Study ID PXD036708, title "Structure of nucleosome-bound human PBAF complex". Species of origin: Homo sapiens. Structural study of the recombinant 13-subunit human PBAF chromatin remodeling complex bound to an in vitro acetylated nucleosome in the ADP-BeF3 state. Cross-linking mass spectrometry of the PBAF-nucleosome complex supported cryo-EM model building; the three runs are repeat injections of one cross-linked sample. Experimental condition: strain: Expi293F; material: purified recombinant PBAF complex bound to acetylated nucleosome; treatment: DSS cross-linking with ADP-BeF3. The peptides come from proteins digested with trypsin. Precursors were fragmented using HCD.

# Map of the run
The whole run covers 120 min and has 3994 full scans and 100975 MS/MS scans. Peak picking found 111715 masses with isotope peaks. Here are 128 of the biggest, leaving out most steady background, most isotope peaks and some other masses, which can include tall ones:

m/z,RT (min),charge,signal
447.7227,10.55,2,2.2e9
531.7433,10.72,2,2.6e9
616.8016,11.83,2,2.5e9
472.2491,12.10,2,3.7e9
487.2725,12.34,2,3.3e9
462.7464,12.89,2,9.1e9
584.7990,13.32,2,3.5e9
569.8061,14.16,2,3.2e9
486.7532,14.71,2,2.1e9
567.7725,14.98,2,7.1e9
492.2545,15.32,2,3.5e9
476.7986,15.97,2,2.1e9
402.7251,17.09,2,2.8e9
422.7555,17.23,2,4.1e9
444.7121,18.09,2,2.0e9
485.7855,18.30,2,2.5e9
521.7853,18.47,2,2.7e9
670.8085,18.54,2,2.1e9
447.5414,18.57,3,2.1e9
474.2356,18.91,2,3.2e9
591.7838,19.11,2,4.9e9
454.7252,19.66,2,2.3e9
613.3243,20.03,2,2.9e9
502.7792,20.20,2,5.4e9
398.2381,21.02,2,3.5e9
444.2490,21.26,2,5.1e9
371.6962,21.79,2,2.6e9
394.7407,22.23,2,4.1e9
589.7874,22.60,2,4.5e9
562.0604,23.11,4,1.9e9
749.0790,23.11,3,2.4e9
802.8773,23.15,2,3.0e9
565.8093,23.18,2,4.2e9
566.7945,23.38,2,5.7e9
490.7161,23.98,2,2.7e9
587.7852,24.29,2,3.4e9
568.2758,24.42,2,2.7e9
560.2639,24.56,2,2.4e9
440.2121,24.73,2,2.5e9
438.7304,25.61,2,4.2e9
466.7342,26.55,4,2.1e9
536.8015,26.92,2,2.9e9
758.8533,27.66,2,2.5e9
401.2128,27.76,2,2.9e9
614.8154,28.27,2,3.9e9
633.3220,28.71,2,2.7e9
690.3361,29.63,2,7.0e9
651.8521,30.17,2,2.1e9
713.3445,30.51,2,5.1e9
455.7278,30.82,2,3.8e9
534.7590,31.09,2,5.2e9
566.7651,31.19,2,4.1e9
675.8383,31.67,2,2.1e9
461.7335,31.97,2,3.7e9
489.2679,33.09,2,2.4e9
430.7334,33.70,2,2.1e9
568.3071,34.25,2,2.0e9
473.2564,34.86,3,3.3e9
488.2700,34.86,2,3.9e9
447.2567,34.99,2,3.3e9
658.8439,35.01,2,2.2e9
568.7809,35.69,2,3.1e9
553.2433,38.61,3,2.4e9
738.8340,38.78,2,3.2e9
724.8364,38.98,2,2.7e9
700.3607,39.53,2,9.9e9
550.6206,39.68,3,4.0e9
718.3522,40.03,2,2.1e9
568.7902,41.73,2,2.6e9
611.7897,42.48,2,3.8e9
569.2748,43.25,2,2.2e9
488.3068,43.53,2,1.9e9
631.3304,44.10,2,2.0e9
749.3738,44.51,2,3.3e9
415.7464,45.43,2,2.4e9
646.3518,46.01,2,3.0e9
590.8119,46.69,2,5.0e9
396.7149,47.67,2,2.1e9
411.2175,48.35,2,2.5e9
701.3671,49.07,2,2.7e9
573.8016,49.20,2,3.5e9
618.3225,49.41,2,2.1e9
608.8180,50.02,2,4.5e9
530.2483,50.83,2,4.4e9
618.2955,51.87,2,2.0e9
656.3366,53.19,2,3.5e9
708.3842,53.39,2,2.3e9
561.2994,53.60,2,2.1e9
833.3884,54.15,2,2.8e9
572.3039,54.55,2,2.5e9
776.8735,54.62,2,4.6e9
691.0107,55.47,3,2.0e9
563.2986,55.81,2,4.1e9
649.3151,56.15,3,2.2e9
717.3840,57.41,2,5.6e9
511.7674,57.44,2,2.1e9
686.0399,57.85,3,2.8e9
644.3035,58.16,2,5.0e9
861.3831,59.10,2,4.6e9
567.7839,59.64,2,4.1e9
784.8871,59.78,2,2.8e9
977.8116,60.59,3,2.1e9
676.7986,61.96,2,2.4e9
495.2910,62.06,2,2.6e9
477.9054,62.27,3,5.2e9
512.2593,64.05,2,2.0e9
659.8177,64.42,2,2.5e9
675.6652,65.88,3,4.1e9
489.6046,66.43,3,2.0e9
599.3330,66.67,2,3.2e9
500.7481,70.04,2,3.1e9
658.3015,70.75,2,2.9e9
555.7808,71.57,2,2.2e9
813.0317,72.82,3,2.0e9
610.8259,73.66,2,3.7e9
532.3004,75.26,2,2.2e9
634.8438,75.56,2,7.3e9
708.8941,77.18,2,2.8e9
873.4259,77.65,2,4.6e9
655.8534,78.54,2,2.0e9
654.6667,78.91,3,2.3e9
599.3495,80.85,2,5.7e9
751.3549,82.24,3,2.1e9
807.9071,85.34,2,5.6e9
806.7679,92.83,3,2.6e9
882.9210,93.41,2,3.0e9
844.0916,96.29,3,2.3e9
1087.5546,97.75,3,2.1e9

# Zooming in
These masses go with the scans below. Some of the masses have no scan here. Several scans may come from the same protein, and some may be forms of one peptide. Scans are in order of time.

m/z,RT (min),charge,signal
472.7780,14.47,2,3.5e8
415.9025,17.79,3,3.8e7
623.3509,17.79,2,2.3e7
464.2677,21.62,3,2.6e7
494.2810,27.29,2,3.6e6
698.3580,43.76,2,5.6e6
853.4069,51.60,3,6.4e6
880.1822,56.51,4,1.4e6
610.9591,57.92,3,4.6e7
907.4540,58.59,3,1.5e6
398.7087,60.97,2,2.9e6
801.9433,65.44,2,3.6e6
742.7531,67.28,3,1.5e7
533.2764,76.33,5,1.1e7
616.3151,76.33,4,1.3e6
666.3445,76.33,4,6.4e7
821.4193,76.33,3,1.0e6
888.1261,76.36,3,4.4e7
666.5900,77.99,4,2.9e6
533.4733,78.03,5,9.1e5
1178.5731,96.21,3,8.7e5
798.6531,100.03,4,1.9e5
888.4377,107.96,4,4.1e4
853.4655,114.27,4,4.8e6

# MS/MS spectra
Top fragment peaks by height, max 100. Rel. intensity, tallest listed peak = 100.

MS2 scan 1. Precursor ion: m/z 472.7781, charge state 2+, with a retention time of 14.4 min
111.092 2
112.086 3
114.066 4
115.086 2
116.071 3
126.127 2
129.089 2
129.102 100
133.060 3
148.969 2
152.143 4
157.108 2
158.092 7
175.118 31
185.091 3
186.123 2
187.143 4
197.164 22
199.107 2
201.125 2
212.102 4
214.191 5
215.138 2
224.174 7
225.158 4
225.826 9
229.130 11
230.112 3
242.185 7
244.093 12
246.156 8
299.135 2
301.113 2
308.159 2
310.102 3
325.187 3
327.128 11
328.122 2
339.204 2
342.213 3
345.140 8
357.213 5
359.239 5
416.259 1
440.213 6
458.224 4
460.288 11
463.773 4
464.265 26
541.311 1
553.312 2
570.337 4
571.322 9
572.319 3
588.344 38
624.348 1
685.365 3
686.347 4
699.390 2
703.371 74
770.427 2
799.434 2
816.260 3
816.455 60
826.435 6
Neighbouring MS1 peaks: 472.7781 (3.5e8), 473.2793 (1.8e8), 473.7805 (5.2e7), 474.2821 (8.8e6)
ID: KLDQTIAR
How sure: 0.99
Lower-ranked matches: none
From: SWI/SNF-related matrix-associated actin-dependent regulator of chromatin subfamily D member 2 (SMARCD2, Q92925)
Fragment ions: {"y1": 175.118, "y2": 246.156, "y3": 359.239, "y4": 460.288, "y5": 588.344, "y6": 703.371, "y7": 816.455, "b2": 242.185, "b3": 357.213, "y1-H2O": 157.108, "y1-NH3": 158.092, "y2-NH3": 229.130, "y3-NH3": 342.213, "y5-H2O": 570.337, "y5-NH3": 571.322, "y6-H2O": 685.365, "y6-NH3": 686.347, "y7-NH3": 799.434, "b2-H2O": 224.174, "b2-NH3": 225.158, "b3-H2O": 339.204, "a2": 214.191, "parent-H2O^2": 463.773, "parent-NH3^2": 464.265, "internal-TI-CO": 187.143, "internal-QT-H2O": 212.102, "internal-TI": 215.138, "internal-QT": 230.112, "internal-DQ": 244.093, "internal-DQT-H2O": 327.128, "internal-DQT": 345.140, "internal-LDQT": 458.224, "Imm-R-NH3": 112.086}

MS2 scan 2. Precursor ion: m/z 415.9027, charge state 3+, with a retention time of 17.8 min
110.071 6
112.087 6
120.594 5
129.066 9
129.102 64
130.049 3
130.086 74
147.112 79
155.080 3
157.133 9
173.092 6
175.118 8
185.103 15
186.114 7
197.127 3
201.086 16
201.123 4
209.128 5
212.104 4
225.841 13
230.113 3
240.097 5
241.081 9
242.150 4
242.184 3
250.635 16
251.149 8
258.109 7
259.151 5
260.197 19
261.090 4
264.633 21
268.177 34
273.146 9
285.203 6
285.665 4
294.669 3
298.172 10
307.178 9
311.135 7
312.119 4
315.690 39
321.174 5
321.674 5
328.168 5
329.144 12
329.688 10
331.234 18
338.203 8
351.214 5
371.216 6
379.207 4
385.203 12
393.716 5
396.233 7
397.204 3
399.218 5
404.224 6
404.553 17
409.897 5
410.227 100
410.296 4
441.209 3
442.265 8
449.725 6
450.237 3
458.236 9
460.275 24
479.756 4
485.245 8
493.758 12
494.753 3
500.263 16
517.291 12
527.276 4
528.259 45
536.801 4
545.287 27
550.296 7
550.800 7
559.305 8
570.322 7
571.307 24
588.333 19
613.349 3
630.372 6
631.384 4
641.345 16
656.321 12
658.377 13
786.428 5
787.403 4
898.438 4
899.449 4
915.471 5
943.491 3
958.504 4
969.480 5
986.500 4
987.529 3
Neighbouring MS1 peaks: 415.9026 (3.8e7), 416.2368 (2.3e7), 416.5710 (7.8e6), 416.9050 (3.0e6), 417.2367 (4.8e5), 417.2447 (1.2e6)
ID: KRMEIQEAIK
How sure: 0.99
Lower-ranked matches: none
From: SWI/SNF-related matrix-associated actin-dependent regulator of chromatin subfamily D member 2 (SMARCD2, Q92925)
Fragment ions: {"y1": 147.112, "y2": 260.197, "y3": 331.234, "y4": 460.275, "y5": 588.333, "y5^2": 294.669, "y6^2": 351.214, "y9^2": 559.305, "b2": 285.203, "b4": 545.287, "b4^2": 273.146, "b5": 658.377, "b5^2": 329.688, "b6": 786.428, "b6^2": 393.716, "b7": 915.471, "b7^2": 458.236, "b8": 986.500, "b8^2": 493.758, "b9^2": 550.296, "y1-H2O": 129.102, "y1-NH3": 130.086, "y2-H2O": 242.184, "y4-H2O": 442.265, "y5-H2O": 570.322, "y5-NH3": 571.307, "y5-H2O^2": 285.665, "y8-H2O": 943.491, "b2-NH3": 268.177, "b3-NH3": 399.218, "b4-H2O": 527.276, "b4-NH3": 528.259, "b4-NH3^2": 264.633, "b5-NH3": 641.345, "b5-NH3^2": 321.174, "b6-NH3^2": 385.203, "b7-NH3": 898.438, "b7-NH3^2": 449.725, "b8-NH3": 969.480, "b8-NH3^2": 485.245, "a4": 517.291, "a5": 630.372, "parent-H2O^3": 409.897, "parent-NH3^3": 410.227, "internal-EA-CO": 173.092, "internal-EA": 201.086, "internal-QE-CO": 230.113, "internal-QE-H2O": 240.097, "internal-IQ": 242.150, "internal-QE": 258.109, "internal-ME": 261.090, "internal-QEA-H2O": 311.135, "internal-QEA": 329.144, "Imm-R-NH3": 112.087, "b9^2 M+1": 550.800, "b7-NH3 M+1": 899.449}

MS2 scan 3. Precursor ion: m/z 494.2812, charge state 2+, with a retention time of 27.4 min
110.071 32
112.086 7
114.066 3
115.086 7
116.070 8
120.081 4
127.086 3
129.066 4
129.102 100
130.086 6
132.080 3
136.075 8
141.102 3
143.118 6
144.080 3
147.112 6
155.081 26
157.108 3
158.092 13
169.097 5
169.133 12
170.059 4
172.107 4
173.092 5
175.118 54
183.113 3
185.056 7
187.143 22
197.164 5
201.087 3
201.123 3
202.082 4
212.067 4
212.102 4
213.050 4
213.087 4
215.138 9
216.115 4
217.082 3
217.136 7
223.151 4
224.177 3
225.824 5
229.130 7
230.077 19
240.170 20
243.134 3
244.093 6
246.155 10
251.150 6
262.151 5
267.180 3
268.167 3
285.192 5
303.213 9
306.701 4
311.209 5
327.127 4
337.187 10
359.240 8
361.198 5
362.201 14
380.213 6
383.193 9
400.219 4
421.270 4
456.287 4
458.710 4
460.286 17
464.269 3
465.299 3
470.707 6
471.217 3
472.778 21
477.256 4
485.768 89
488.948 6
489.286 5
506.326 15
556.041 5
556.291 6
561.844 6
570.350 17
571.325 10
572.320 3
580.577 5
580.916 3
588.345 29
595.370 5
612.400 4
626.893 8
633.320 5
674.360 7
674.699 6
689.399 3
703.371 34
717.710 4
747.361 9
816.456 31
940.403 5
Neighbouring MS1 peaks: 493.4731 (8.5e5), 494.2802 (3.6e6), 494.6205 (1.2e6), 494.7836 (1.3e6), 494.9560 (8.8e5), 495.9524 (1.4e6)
Against scan 1, this peptide measures about 43.01 Da heavier. The peaks in common include that scan's y1, y2, y3, y4, y5, y6 and y7. Shifted by that mass: scan 1's b2 to 285.192, b3 to 400.219.
ID: [Carbamyl]-KLDQTIAR
How sure: 0.90
Lower-ranked matches: none
From: SWI/SNF-related matrix-associated actin-dependent regulator of chromatin subfamily D member 2 (SMARCD2, Q92925)
Fragment ions: {"y1": 175.118, "y2": 246.155, "y3": 359.240, "y4": 460.286, "y5": 588.345, "y6": 703.371, "y7": 816.456, "b1": 172.107, "b2": 285.192, "b3": 400.219, "y1-H2O": 157.108, "y1-NH3": 158.092, "y2-NH3": 229.130, "b2-H2O": 267.180, "b2-NH3": 268.167, "b3-NH3": 383.193, "parent-NH3^2": 485.768, "Imm-R-NH3": 112.086}

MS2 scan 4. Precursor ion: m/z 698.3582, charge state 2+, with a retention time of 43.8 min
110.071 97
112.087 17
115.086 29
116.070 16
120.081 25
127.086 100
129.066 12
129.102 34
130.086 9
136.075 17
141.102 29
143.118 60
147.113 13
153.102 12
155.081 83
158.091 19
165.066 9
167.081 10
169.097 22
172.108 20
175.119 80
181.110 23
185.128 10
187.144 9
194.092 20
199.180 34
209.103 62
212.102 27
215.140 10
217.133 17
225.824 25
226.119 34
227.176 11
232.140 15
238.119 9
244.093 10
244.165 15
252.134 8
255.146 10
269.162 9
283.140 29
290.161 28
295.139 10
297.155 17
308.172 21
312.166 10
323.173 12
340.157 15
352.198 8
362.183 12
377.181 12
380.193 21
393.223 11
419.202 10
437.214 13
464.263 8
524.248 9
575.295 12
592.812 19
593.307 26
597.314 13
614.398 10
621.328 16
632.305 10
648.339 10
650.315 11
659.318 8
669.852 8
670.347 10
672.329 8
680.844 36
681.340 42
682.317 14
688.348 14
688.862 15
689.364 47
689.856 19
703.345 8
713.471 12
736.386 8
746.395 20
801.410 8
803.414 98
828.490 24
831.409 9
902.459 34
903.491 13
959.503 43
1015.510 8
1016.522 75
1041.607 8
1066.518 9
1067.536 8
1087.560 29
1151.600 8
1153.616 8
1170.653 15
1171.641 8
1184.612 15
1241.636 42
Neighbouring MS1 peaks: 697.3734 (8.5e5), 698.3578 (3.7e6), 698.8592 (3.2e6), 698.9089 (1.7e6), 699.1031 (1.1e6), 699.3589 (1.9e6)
ID: GPGPAGGVGGPGAAAFR
How sure: 0.99
Lower-ranked matches: none
From: SWI/SNF-related matrix-associated actin-dependent regulator of chromatin subfamily D member 2 (SMARCD2, Q92925)
Fragment ions: {"y1": 175.119, "y3": 393.223, "y4": 464.263, "y7": 689.364, "y8": 746.395, "y9": 803.414, "y11": 959.503, "y12": 1016.522, "y13": 1087.560, "y14": 1184.612, "y14^2": 592.812, "y15": 1241.636, "y15^2": 621.328, "y16^2": 669.852, "b2": 155.081, "b3": 212.102, "b5": 380.193, "b6": 437.214, "b8": 593.307, "b9": 650.315, "y1-NH3": 158.091, "b3-H2O": 194.092, "b5-H2O": 362.183, "b6-H2O": 419.202, "b8-H2O": 575.295, "b9-H2O": 632.305, "a2": 127.086, "a5": 352.198, "internal-AG": 129.066, "internal-PA-CO": 141.102, "internal-PA": 169.097, "internal-GPA": 226.119, "internal-PGP": 252.134, "internal-GPAG": 283.140, "internal-PGAA": 297.155, "internal-PGPA": 323.173, "Imm-R-NH3": 112.087, "Imm-F": 120.081}

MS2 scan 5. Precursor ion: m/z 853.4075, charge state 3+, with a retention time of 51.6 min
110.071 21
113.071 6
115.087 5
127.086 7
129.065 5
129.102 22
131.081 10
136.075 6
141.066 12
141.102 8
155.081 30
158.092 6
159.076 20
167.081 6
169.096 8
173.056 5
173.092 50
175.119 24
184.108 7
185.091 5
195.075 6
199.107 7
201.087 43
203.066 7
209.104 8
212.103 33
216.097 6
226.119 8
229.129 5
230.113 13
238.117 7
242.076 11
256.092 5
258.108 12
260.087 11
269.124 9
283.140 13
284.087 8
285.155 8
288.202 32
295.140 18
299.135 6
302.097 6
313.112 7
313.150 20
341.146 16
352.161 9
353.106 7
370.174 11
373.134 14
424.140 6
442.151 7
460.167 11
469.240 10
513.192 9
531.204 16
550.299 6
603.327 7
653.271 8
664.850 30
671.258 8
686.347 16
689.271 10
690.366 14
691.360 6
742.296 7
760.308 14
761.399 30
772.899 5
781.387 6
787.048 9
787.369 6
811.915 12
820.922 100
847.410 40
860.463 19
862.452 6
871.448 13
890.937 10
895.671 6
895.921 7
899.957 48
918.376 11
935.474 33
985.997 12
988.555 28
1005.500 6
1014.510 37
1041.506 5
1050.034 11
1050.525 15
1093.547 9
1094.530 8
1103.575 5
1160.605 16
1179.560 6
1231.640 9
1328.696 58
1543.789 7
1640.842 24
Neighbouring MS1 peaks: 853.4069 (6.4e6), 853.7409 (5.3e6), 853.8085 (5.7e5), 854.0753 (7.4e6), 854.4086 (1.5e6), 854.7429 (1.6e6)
ID: AEGDSAGTAGTPGGTPAGDKVASWELR
How sure: 0.99
Lower-ranked matches: none
From: SWI/SNF-related matrix-associated actin-dependent regulator of chromatin subfamily D member 2 (SMARCD2, Q92925)
Fragment ions: {"y1": 175.119, "y2": 288.202, "y4": 603.327, "y6": 761.399, "y7": 860.463, "y8": 988.555, "y9": 1103.575, "y10": 1160.605, "y11": 1231.640, "y12": 1328.696, "y12^2": 664.850, "y15": 1543.789, "y16": 1640.842, "y16^2": 820.922, "y17^2": 871.448, "y18^2": 899.957, "y19^2": 935.474, "y20^2": 985.997, "y21^2": 1014.510, "y22^2": 1050.034, "y23^2": 1093.547, "y25^2": 1179.560, "b2": 201.087, "b3": 258.108, "b4": 373.134, "b5": 460.167, "b6": 531.204, "b8": 689.271, "b9": 760.308, "b11": 918.376, "y1-NH3": 158.092, "y16-H2O^2": 811.915, "y21-H2O^2": 1005.500, "y22-NH3^2": 1041.506, "b5-H2O": 442.151, "b6-H2O": 513.192, "b8-H2O": 671.258, "b9-H2O": 742.296, "a2": 173.092, "a3": 230.113, "parent-H2O^3": 847.410, "internal-PG-CO": 127.086, "internal-AG": 129.065, "internal-SA-CO": 131.081, "internal-SA-H2O": 141.066, "internal-PA-CO": 141.102, "internal-PG": 155.081, "internal-SA": 159.076, "internal-PA": 169.096, "internal-GD": 173.056, "internal-TP": 199.107, "internal-DS": 203.066, "internal-PGG": 212.103, "internal-SAG": 216.097, "internal-PAG": 226.119, "internal-GDS-H2O": 242.076, "internal-GDS": 260.087, "internal-EGD-H2O": 284.087, "internal-EGD": 302.097, "internal-GTPG": 313.150, "internal-PAGD": 341.146, "internal-PAGDK": 469.240}

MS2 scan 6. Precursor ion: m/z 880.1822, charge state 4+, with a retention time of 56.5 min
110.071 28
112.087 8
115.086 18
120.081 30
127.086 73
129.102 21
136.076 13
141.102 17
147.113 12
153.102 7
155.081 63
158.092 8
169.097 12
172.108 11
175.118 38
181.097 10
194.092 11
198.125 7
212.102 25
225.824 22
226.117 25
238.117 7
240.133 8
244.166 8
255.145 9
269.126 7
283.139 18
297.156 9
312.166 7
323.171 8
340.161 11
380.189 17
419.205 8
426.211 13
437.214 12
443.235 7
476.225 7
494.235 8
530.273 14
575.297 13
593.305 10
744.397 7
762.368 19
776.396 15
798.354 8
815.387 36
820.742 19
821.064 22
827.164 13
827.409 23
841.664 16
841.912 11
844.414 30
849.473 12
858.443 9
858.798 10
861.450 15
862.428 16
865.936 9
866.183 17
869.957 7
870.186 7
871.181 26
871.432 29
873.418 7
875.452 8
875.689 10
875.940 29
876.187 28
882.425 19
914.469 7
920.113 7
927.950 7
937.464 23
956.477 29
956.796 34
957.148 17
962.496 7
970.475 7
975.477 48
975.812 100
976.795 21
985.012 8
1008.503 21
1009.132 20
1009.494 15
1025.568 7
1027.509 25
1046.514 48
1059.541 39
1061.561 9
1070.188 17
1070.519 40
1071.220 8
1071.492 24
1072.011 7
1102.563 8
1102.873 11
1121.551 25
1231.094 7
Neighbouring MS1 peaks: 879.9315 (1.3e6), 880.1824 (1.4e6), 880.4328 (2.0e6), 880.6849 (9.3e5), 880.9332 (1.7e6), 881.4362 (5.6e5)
ID: GPGPAGGVGGPGAAAFRPMGPAGPAAQYQRPGMSPGNR selected as M+1
How sure: 0.90
Lower-ranked matches: none
From: SWI/SNF-related matrix-associated actin-dependent regulator of chromatin subfamily D member 2 (SMARCD2, Q92925)
Fragment ions: {"y1": 175.118, "y4": 443.235, "y5": 530.273, "y8": 815.387, "y18^2": 927.950, "y19^2": 956.477, "y21^2": 1070.519, "y25^3": 862.428, "y28^3": 937.464, "y30^3": 975.477, "y31^3": 1008.503, "y32^3": 1027.509, "y33^3": 1046.514, "y34^3": 1070.188, "y35^3": 1102.563, "y35^4": 827.164, "y36^3": 1121.551, "b2": 155.081, "b3": 212.102, "b5": 380.189, "b6": 437.214, "b7": 494.235, "b8": 593.305, "y1-NH3": 158.092, "y4-NH3": 426.211, "y8-NH3": 798.354, "b3-H2O": 194.092, "b6-H2O": 419.205, "b7-H2O": 476.225, "b8-H2O": 575.297, "b21-H2O^2": 871.432, "a2": 127.086, "parent-NH3^4": 875.689, "internal-PA-CO": 141.102, "internal-PA": 169.097, "internal-GPA": 226.117, "internal-PAA": 240.133, "internal-PGN": 269.126, "internal-GPAG": 283.139, "internal-PGAA": 297.156, "internal-PGPA": 323.171, "Imm-R-NH3": 112.087, "Imm-F": 120.081, "Imm-Y": 136.076, "y35^4 M+1": 827.409, "parent-NH3^4 M+1": 875.940, "parent-NH3^4 M+2": 876.187, "y30^3 M+1": 975.812}

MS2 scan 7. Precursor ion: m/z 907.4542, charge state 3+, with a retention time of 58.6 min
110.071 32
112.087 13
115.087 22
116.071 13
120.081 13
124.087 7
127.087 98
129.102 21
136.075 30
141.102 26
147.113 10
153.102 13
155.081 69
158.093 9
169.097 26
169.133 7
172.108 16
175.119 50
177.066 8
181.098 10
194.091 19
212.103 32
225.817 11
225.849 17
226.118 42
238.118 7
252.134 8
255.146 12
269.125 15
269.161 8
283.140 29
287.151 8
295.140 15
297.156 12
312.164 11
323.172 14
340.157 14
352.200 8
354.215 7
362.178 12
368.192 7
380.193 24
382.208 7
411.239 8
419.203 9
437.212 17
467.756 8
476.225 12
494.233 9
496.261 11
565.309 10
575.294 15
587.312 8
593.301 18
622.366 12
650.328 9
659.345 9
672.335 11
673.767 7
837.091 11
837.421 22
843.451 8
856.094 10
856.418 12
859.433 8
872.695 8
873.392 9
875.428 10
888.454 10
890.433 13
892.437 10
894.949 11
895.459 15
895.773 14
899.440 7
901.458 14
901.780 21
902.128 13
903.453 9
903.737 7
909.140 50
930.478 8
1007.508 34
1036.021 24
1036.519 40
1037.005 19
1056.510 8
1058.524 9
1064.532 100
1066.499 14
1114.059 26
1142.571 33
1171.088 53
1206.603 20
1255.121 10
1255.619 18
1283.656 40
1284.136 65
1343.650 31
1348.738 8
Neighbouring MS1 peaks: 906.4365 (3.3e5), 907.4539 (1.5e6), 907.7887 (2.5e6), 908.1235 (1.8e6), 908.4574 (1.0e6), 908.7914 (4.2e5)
Relative to scan 4, the neutral mass is about 1324.64 Da heavier. The peaks in common include scan 4's b2, b3, b5, b6, b8, b9 and y1. Shifted by that mass, divided by the ion's charge: scan 4's y14^2 to 1255.121 (y27^2 here), y15^2 to 1283.656 (y28^2 here).
ID: GPGPAGGVGGPGAAAFRPMGPAGPAAQYQR
How sure: 0.99
Lower-ranked matches: none
From: SWI/SNF-related matrix-associated actin-dependent regulator of chromatin subfamily D member 2 (SMARCD2, Q92925)
Fragment ions: {"y1": 175.119, "y8": 890.433, "y10": 1058.524, "y13": 1343.650, "y13^2": 672.335, "y16^2": 859.433, "y17^2": 894.949, "y18^2": 930.478, "y20^2": 1007.508, "y21^2": 1036.021, "y22^2": 1064.532, "y23^2": 1114.059, "y24^2": 1142.571, "y25^2": 1171.088, "y26^2": 1206.603, "y27^2": 1255.121, "y27^3": 837.091, "y28^2": 1283.656, "y28^3": 856.094, "b2": 155.081, "b3": 212.103, "b5": 380.193, "b6": 437.212, "b7": 494.233, "b8": 593.301, "b9": 650.328, "y1-NH3": 158.093, "b3-H2O": 194.091, "b5-H2O": 362.178, "b6-H2O": 419.203, "b7-H2O": 476.225, "b8-H2O": 575.294, "b15-H2O": 1056.510, "a2": 127.087, "a5": 352.200, "a8": 565.309, "parent-H2O^3": 901.458, "parent-NH3^3": 901.780, "internal-PA-CO": 141.102, "internal-PA": 169.097, "internal-GPA": 226.118, "internal-PGP": 252.134, "internal-GGPG": 269.125, "internal-GPAG": 283.140, "internal-PGAA": 297.156, "internal-PGPA": 323.172, "internal-PAAQ": 368.192, "internal-PAGGV": 382.208, "Imm-R-NH3": 112.087, "Imm-F": 120.081, "Imm-Y": 136.075, "y27^3 M+1": 837.421, "y21^2 M+1": 1036.519, "y27^2 M+1": 1255.619}

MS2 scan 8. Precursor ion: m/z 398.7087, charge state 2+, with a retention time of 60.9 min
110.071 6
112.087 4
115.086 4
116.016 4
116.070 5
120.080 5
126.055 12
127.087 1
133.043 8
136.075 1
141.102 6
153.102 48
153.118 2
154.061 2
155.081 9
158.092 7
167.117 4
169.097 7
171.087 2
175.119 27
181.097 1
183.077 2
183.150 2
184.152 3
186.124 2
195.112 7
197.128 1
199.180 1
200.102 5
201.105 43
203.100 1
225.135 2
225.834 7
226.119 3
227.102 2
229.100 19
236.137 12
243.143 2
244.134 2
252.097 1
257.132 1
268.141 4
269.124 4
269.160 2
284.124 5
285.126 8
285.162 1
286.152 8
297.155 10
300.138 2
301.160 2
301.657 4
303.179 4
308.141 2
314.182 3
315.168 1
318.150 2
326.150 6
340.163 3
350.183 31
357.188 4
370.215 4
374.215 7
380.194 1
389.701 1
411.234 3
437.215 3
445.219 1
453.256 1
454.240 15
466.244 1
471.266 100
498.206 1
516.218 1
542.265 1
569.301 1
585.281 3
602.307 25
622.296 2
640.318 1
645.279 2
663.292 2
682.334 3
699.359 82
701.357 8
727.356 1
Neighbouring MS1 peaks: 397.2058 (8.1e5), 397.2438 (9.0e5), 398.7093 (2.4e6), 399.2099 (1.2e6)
ID: PPMPAQR
How sure: 0.99
Lower-ranked matches: none
From: SWI/SNF-related matrix-associated actin-dependent regulator of chromatin subfamily D member 2 (SMARCD2, Q92925)
Fragment ions: {"y1": 175.119, "y2": 303.179, "y3": 374.215, "y4": 471.266, "y4^2": 236.137, "y5": 602.307, "y5^2": 301.657, "y6": 699.359, "y6^2": 350.183, "b2": 195.112, "b3": 326.150, "b6": 622.296, "y1-NH3": 158.092, "y2-NH3": 286.152, "y3-NH3": 357.188, "y4-H2O": 453.256, "y4-NH3": 454.240, "y5-NH3": 585.281, "y6-NH3": 682.334, "b3-H2O": 308.141, "a2": 167.117, "parent-H2O^2": 389.701, "internal-PA-CO": 141.102, "internal-PA": 169.097, "internal-AQ": 200.102, "internal-PM-CO": 201.105, "internal-PM": 229.100, "internal-PAQ": 297.155, "internal-MPA": 300.138, "Imm-R-NH3": 112.087}

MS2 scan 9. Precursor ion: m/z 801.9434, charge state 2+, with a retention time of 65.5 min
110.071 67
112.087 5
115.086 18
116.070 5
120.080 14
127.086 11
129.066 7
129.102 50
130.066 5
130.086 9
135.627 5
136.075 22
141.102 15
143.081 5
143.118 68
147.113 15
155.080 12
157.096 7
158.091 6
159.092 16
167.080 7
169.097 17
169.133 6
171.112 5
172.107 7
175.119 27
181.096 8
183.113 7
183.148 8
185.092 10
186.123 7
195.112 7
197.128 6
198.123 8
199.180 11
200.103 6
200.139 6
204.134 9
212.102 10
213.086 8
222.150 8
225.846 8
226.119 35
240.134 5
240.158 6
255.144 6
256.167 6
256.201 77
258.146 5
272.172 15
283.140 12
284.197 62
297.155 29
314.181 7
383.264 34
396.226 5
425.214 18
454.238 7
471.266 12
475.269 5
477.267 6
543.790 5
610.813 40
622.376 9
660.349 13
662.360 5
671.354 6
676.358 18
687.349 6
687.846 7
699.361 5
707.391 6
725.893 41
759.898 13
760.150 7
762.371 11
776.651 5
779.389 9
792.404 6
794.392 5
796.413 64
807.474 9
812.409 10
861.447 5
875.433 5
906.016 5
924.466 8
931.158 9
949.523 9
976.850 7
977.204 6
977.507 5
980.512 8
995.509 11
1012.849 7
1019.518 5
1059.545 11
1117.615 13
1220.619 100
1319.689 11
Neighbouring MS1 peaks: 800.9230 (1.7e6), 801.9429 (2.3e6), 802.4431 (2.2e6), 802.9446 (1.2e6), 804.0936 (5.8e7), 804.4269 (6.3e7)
Relative to scan 8, this peptide measures about 806.47 Da heavier. Recurring here: scan 8's y1, y4 and y6.
ID: [Carbamidomethyl]-LLVPQAQPPMPAQR
How sure: 0.85
Lower-ranked matches: something unlisted [0.15]
From: SWI/SNF-related matrix-associated actin-dependent regulator of chromatin subfamily D member 2 (SMARCD2, Q92925)
Fragment ions: {"y1": 175.119, "y4": 471.266, "y6": 699.361, "y7": 796.413, "y8": 924.466, "y9": 995.509, "y11": 1220.619, "y11^2": 610.813, "y12": 1319.689, "y12^2": 660.349, "b1": 171.112, "b2": 284.197, "b3": 383.264, "b7": 807.474, "y1-NH3": 158.091, "y4-NH3": 454.238, "y7-NH3": 779.389, "a1": 143.118, "a2": 256.201, "internal-PQA": 297.155, "internal-VPQA": 396.226, "internal-PQAQ": 425.214, "Imm-R-NH3": 112.087}

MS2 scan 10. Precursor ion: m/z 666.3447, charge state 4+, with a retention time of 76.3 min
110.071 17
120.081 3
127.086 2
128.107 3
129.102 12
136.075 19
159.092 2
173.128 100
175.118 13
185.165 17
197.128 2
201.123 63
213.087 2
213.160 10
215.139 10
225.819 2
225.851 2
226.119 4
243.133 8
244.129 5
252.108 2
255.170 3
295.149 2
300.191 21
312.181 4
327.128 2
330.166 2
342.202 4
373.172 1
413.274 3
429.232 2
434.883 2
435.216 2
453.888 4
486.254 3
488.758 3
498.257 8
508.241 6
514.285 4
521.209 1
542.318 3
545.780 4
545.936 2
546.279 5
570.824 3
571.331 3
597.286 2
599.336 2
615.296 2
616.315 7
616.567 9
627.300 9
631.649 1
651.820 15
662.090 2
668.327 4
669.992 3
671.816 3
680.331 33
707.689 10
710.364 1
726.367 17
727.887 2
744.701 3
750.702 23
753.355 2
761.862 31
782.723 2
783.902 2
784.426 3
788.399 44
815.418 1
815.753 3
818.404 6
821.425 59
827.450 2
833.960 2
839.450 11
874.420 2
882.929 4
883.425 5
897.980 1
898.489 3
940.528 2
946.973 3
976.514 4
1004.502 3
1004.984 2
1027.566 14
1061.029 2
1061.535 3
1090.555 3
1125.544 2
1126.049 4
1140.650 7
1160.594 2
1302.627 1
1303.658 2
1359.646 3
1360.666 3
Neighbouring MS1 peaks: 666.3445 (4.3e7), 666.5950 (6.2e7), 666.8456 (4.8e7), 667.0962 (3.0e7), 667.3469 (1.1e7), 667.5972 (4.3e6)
ID: SLVIELDKELYGPDNHLVEWHR
How sure: 0.99
Lower-ranked matches: none
From: SWI/SNF-related matrix-associated actin-dependent regulator of chromatin subfamily D member 2 (SMARCD2, Q92925)
Fragment ions: {"y1": 175.118, "y2": 312.181, "y3": 498.257, "y4": 627.300, "y5": 726.367, "y6": 839.450, "y7": 976.514, "y7^2": 488.758, "y8": 1090.555, "y8^2": 545.780, "y10": 1302.627, "y10^2": 651.820, "y10^3": 434.883, "y11": 1359.646, "y11^2": 680.331, "y11^3": 453.888, "y12^2": 761.862, "y12^3": 508.241, "y13^2": 818.404, "y13^3": 545.936, "y14^2": 882.929, "y15^2": 946.973, "y15^3": 631.649, "y16^3": 669.992, "y17^2": 1061.029, "y17^3": 707.689, "y18^2": 1125.544, "y18^3": 750.702, "y19^3": 788.399, "y20^3": 821.425, "y20^4": 616.315, "b2": 201.123, "b3": 300.191, "b4": 413.274, "b5": 542.318, "b9": 1027.566, "b9^2": 514.285, "b10": 1140.650, "b10^2": 570.824, "y2-NH3": 295.149, "y11-NH3^2": 671.816, "y12-NH3^2": 753.355, "y14-NH3^2": 874.420, "a2": 173.128, "parent-NH3^4": 662.090, "internal-LV-CO": 185.165, "internal-PD": 213.087, "internal-LV": 213.160, "internal-IE-CO": 215.139, "internal-IE": 243.133, "internal-DK": 244.129, "internal-NH": 252.108, "internal-PDN": 327.128, "internal-VIE": 342.202, "internal-DKE": 373.172, "internal-ELDK": 486.254, "Imm-H": 110.071, "Imm-Y": 136.075, "Imm-W": 159.092, "y10^3 M+1": 435.216, "y8^2 M+1": 546.279, "b10^2 M+1": 571.331, "y20^4 M+1": 616.567, "y14^2 M+1": 883.425, "y17^2 M+1": 1061.535, "y18^2 M+1": 1126.049}

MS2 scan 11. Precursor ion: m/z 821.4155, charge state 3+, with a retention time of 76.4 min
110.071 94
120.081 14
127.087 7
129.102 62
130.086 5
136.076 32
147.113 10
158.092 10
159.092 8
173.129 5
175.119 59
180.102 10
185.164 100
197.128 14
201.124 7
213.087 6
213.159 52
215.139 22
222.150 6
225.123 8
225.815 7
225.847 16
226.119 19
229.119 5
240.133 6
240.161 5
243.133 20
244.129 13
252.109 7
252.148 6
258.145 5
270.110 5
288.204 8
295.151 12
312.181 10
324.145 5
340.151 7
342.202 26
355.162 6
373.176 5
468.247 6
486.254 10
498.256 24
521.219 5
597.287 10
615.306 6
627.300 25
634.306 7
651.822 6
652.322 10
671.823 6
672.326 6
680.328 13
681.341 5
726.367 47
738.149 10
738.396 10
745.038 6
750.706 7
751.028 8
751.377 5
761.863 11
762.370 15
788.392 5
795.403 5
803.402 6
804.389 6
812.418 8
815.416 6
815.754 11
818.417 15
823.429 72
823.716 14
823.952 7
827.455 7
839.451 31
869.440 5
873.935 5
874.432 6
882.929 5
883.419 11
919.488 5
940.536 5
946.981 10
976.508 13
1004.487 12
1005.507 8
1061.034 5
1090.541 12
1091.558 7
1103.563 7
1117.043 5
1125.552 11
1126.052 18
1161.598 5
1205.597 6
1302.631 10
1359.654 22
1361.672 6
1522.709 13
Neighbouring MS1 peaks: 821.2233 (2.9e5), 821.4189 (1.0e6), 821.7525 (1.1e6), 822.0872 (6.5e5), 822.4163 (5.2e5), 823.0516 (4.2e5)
Compared with scan 10, the neutral mass is about 200.13 Da lighter. The two peak together, so the shorter may have broken off the longer in the ion source. The peaks in common include scan 10's y11^2, y12^2, y13^2, y14^2, y15^2, y17^2, y18^2 and y18^3. Moved by the same mass: that scan's b5 to 342.202 (b3 here), b9 to 827.455 (b7 here), b10 to 940.536 (b8 here).
ID: VIELDKELYGPDNHLVEWHR
How sure: 0.99
Lower-ranked matches: none
From: SWI/SNF-related matrix-associated actin-dependent regulator of chromatin subfamily D member 2 (SMARCD2, Q92925)
Fragment ions: {"y1": 175.119, "y2": 312.181, "y3": 498.256, "y4": 627.300, "y5": 726.367, "y6": 839.451, "y7": 976.508, "y8": 1090.541, "y9": 1205.597, "y10": 1302.631, "y10^2": 651.822, "y11": 1359.654, "y11^2": 680.328, "y12": 1522.709, "y12^2": 761.863, "y13^2": 818.417, "y14^2": 882.929, "y15^2": 946.981, "y16^2": 1004.487, "y17^2": 1061.034, "y18^2": 1125.552, "y18^3": 750.706, "b2": 213.159, "b3": 342.202, "b7": 827.455, "b8": 940.536, "y1-NH3": 158.092, "y2-NH3": 295.151, "y11-NH3^2": 671.823, "y18-NH3^2": 1117.043, "b14-H2O^2": 803.402, "a2": 185.164, "parent-H2O^3": 815.416, "parent-NH3^3": 815.754, "internal-LD-CO": 201.124, "internal-PD": 213.087, "internal-IE-CO": 215.139, "internal-IE-H2O": 225.123, "internal-LD": 229.119, "internal-KE-H2O": 240.133, "internal-IE": 243.133, "internal-DK": 244.129, "internal-NH": 252.109, "internal-KE": 258.145, "internal-GPD": 270.110, "internal-WH": 324.145, "internal-ELDK": 486.254, "Imm-H": 110.071, "Imm-Y": 136.076, "Imm-W": 159.092, "y10^2 M+1": 652.322, "y11-NH3^2 M+1": 672.326, "y12^2 M+1": 762.370, "y18^2 M+1": 1126.052}

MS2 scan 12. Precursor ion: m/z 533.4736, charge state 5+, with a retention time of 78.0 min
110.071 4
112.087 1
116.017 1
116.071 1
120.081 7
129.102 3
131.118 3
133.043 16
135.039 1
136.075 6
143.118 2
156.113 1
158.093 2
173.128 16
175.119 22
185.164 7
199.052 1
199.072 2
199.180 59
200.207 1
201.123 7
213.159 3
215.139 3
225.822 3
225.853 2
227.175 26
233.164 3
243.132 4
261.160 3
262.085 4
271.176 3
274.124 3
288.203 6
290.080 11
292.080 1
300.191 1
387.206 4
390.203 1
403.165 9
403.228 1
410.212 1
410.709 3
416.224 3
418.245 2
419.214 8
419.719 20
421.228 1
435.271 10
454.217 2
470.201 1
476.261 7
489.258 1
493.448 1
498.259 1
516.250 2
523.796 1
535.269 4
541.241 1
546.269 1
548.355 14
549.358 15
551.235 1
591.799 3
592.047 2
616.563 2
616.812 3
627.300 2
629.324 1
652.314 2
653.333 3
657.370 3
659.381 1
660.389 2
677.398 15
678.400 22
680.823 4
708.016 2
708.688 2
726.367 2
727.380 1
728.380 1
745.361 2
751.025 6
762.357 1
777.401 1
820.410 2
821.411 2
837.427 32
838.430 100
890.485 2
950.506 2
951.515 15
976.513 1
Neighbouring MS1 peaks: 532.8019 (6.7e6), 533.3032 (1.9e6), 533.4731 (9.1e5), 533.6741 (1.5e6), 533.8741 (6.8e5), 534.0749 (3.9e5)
Relative to scan 10, this peptide measures about 0.98 Da heavier. Shared peaks include that scan's b2, b3, y1, y3, y4, y5 and y7. Shifted by that mass, divided by the ion's charge: scan 10's y8^2 to 546.269, y10^2 to 652.314, y11^2 to 680.823, y11^3 to 454.217, y12^2 to 762.357.
ID: SLVIELDKELYGPDN[Deamidated]HLVEWHR
How sure: 0.85
Lower-ranked matches: something unlisted [0.15]
From: SWI/SNF-related matrix-associated actin-dependent regulator of chromatin subfamily D member 2 (SMARCD2, Q92925)
Fragment ions: {"y1": 175.119, "y3": 498.259, "y4": 627.300, "y5": 726.367, "y7": 976.513, "y8^2": 546.269, "y10^2": 652.314, "y11^2": 680.823, "y11^3": 454.217, "y12^2": 762.357, "y17^3": 708.016, "y18^3": 751.025, "y20^5": 493.448, "b2": 201.123, "b3": 300.191, "y1-NH3": 158.093, "a2": 173.128, "Imm-H": 110.071, "Imm-R-NH3": 112.087, "Imm-Y": 136.075}

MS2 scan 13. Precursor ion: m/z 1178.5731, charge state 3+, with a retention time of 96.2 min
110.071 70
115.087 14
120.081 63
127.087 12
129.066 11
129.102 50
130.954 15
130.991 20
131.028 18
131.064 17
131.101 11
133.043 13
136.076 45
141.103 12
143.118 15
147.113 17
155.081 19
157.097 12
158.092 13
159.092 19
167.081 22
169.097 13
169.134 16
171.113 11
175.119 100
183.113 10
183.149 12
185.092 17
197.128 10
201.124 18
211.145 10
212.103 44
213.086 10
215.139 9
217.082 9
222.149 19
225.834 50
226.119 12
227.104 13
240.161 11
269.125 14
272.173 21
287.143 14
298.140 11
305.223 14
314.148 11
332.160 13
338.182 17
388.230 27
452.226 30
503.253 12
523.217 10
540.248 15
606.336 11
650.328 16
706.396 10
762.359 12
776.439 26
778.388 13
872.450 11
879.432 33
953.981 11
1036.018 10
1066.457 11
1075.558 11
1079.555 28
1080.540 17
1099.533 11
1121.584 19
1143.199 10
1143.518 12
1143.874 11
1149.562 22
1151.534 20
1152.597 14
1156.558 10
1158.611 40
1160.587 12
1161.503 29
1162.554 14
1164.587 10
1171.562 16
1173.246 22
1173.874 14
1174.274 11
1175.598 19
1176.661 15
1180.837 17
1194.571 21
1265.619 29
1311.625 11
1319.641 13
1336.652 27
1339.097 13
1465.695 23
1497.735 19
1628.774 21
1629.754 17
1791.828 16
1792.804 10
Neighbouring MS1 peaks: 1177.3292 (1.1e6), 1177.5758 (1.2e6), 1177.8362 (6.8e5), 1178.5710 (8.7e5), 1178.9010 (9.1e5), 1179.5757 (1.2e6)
ID: GPGPAGGVGGPGAAAFRPM[Oxidation]GPAGPAAQYQRPGMSPGNR selected as M+1
How sure: 0.50
Lower-ranked matches: GPGPAGGVGGPGAAAFRPMGPAGPAAQYQRPGM[Oxidation]SPGNR selected as M+1 [0.10]; something unlisted [0.40]
Localization is not certain.
From: SWI/SNF-related matrix-associated actin-dependent regulator of chromatin subfamily D member 2 (SMARCD2, Q92925), if the peptide is right
Fragment ions, assuming the first: {"y1": 175.119, "y10": 1099.533, "y17^2": 879.432, "y22^2": 1156.558, "y24^2": 1265.619, "y26^2": 1336.652, "b2": 155.081, "b3": 212.103, "b9": 650.328, "y1-NH3": 158.092, "a2": 127.087, "internal-GPA": 226.119, "internal-PGN": 269.125, "Imm-F": 120.081, "Imm-Y": 136.076}

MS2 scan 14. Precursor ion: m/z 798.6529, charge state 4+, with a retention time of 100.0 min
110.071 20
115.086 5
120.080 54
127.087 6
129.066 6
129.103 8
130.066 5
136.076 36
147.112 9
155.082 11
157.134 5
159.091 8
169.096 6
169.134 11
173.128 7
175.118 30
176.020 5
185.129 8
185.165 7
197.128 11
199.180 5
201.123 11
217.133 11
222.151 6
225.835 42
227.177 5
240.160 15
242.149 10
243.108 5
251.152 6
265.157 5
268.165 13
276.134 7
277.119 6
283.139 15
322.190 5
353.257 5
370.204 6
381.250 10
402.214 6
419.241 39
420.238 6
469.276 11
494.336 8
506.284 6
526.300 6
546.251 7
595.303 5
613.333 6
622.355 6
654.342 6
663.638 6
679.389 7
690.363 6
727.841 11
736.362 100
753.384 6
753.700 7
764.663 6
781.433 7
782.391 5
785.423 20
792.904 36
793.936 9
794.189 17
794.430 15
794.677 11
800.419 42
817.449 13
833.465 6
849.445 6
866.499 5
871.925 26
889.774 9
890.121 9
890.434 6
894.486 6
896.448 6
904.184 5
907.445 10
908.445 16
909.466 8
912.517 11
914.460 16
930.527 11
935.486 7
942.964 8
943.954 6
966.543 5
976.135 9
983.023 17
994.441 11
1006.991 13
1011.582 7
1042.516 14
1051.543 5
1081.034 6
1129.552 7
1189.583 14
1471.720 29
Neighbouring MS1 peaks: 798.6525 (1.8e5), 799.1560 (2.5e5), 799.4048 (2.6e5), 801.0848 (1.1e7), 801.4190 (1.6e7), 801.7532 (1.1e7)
ID: AGLQVGPPAGSPFGAAAPLRPGMPPTMMDPFR
How sure: 0.90
Lower-ranked matches: none
From: SWI/SNF-related matrix-associated actin-dependent regulator of chromatin subfamily D member 2 (SMARCD2, Q92925)
Fragment ions: {"y1": 175.118, "y2": 322.190, "y3": 419.241, "y8": 994.441, "y9^2": 546.251, "y15^2": 871.925, "y16^2": 907.445, "y17^2": 942.964, "y19^2": 1006.991, "y27^3": 908.445, "b2": 129.066, "b3": 242.149, "b4": 370.204, "b5": 469.276, "b6": 526.300, "b11": 935.486, "y3-NH3": 402.214, "internal-FGA": 276.134, "Imm-F": 120.080}

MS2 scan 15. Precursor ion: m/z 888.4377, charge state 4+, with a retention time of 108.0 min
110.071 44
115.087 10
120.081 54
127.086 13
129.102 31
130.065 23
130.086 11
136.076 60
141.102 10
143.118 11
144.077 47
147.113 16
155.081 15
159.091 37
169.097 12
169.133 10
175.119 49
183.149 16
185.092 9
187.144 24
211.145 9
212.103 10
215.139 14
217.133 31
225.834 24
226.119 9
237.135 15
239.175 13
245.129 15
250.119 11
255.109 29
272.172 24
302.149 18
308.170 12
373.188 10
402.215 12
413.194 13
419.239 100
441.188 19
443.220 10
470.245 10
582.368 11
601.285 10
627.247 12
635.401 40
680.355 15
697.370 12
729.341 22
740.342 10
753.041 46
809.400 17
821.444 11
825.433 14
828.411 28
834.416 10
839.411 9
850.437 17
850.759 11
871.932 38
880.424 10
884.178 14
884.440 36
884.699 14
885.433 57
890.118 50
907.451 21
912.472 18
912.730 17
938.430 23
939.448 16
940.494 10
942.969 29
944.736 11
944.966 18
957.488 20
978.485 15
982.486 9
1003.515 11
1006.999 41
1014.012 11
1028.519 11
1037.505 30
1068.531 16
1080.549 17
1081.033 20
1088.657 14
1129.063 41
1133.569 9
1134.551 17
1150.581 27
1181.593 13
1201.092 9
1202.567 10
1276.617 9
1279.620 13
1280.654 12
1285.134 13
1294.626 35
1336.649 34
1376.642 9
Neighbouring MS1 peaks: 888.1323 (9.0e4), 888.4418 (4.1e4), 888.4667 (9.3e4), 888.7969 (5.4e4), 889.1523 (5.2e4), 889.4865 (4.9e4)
Against scan 14, this peptide measures about 359.14 Da heavier. Shared peaks include scan 14's y1, y3, y15^2, y16^2, y17^2 and y19^2. Moved by the same mass: that scan's b3 to 601.285 (b6 here), b4 to 729.341 (b7 here), b5 to 828.411 (b8 here), b6 to 885.433 (b9 here), b11 to 1294.626 (b14 here).
ID: MPMAGLQVGPPAGSPFGAAAPLRPGMPPTMMDPFR
How sure: 0.90
Lower-ranked matches: none
From: SWI/SNF-related matrix-associated actin-dependent regulator of chromatin subfamily D member 2 (SMARCD2, Q92925)
Fragment ions: {"y1": 175.119, "y3": 419.239, "y15^2": 871.932, "y16^2": 907.451, "y17^2": 942.969, "y18^2": 978.485, "y19^2": 1006.999, "y20^2": 1080.549, "y21^2": 1129.063, "y21^3": 753.041, "y23^2": 1201.092, "y25^2": 1285.134, "b6": 601.285, "b7": 729.341, "b8": 828.411, "b9": 885.433, "b10": 982.486, "b12": 1150.581, "b14": 1294.626, "y3-NH3": 402.215, "b12-NH3": 1133.569, "b14-H2O": 1276.617, "parent-NH3^4": 884.178, "internal-PAG": 226.119, "internal-PFG": 302.149, "internal-MAGL": 373.188, "internal-PMAGL": 470.245, "Imm-F": 120.081}

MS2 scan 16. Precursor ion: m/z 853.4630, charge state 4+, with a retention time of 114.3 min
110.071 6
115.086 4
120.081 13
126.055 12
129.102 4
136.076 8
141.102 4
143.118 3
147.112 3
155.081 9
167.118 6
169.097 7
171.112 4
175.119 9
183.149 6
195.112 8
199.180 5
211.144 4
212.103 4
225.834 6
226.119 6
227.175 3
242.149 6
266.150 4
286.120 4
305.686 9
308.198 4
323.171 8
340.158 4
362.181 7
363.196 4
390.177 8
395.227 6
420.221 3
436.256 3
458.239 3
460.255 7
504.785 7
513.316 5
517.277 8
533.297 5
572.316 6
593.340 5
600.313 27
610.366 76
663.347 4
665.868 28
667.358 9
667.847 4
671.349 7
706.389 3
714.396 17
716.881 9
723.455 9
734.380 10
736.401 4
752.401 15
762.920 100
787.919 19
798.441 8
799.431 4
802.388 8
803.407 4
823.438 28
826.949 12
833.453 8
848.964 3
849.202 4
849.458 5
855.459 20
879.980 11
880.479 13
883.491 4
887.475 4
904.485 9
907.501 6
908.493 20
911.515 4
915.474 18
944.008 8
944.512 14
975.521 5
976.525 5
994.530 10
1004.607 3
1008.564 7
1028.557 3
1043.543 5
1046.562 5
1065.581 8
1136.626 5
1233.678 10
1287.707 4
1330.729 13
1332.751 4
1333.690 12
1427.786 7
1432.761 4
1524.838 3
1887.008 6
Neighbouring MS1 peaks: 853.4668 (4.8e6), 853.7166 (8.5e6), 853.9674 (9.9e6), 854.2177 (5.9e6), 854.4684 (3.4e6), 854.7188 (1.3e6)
ID: GAGGFPLPPLSPGGGAVAAALGAPPPPAGPGMLPGPALR
How sure: 0.99
Lower-ranked matches: none
From: SWI/SNF-related matrix-associated actin-dependent regulator of chromatin subfamily D member 2 (SMARCD2, Q92925)
Fragment ions: {"y1": 175.119, "y5": 513.316, "y6": 610.366, "y6^2": 305.686, "y7": 723.455, "y9": 911.515, "y10": 1008.564, "y10^2": 504.785, "y11": 1065.581, "y11^2": 533.297, "y12": 1136.626, "y13": 1233.678, "y14": 1330.729, "y14^2": 665.868, "y15": 1427.786, "y15^2": 714.396, "y16": 1524.838, "y16^2": 762.920, "y17^2": 798.441, "y18^2": 826.949, "y19^2": 883.491, "b5": 390.177, "b7": 600.313, "b10": 907.501, "b11": 994.530, "b16": 1333.690, "b17": 1432.761, "b23": 1887.008, "y6-NH3": 593.340, "b11-H2O": 976.525, "a5": 362.181, "a7": 572.316, "parent-H2O^4": 848.964, "parent-NH3^4": 849.202, "internal-AP-CO": 141.102, "internal-AV-CO": 143.118, "internal-PG": 155.081, "internal-PP-CO": 167.118, "internal-AP": 169.097, "internal-AV": 171.112, "internal-PL-CO": 183.149, "internal-PP": 195.112, "internal-PL": 211.144, "internal-PGG": 212.103, "internal-GAP": 226.119, "internal-AVA": 242.149, "internal-APP": 266.150, "internal-PGM": 286.120, "internal-PLP": 308.198, "internal-GAPP": 323.171, "internal-PGGGA": 340.158, "internal-PPLS": 395.227, "internal-PPPAG": 420.221, "internal-PGPAL": 436.256, "internal-PPPPA": 460.255, "internal-PPPPAG": 517.277, "Imm-F": 120.081, "parent-NH3^4 M+1": 849.458}

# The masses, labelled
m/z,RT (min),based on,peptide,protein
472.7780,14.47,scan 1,KLDQTIAR,SMARCD2
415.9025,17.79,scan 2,KRMEIQEAIK,SMARCD2
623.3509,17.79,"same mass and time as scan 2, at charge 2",KRMEIQEAIK,SMARCD2
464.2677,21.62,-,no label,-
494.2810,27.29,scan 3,[Carbamyl]-KLDQTIAR,SMARCD2
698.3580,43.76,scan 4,GPGPAGGVGGPGAAAFR,SMARCD2
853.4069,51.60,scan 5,AEGDSAGTAGTPGGTPAGDKVASWELR,SMARCD2
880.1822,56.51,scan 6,GPGPAGGVGGPGAAAFRPMGPAGPAAQYQRPGMSPGNR selected as M+1,SMARCD2
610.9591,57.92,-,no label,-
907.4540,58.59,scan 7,GPGPAGGVGGPGAAAFRPMGPAGPAAQYQR,SMARCD2
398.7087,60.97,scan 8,PPMPAQR,SMARCD2
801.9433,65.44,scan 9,[Carbamidomethyl]-LLVPQAQPPMPAQR,SMARCD2
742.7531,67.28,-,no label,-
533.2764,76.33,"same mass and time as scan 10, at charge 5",SLVIELDKELYGPDNHLVEWHR,SMARCD2
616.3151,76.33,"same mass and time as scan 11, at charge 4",VIELDKELYGPDNHLVEWHR,SMARCD2
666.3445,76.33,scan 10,SLVIELDKELYGPDNHLVEWHR,SMARCD2
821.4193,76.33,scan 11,VIELDKELYGPDNHLVEWHR,SMARCD2
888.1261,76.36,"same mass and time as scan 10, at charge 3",SLVIELDKELYGPDNHLVEWHR,SMARCD2
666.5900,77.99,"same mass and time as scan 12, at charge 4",SLVIELDKELYGPDN[Deamidated]HLVEWHR,SMARCD2
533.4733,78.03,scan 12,SLVIELDKELYGPDN[Deamidated]HLVEWHR,SMARCD2
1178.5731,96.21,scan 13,GPGPAGGVGGPGAAAFRPM[Oxidation]GPAGPAAQYQRPGMSPGNR selected as M+1 (only a guess),"SMARCD2, if the peptide is right"
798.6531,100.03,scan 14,AGLQVGPPAGSPFGAAAPLRPGMPPTMMDPFR,SMARCD2
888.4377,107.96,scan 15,MPMAGLQVGPPAGSPFGAAAPLRPGMPPTMMDPFR,SMARCD2
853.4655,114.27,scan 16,GAGGFPLPPLSPGGGAVAAALGAPPPPAGPGMLPGPALR,SMARCD2

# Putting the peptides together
- Scans 1, 2, 3, 4, 5, 6, 7, 8, 9, 10, 11, 12, 14, 15 and 16: 13 peptides of SWI/SNF-related matrix-associated actin-dependent regulator of chromatin subfamily D member 2 (SMARCD2, Q92925). These scans cover residues 5-116, 119-132, 168-185, 207-233 and 255-276 of its 531 residues. Scan 13 may belong here too.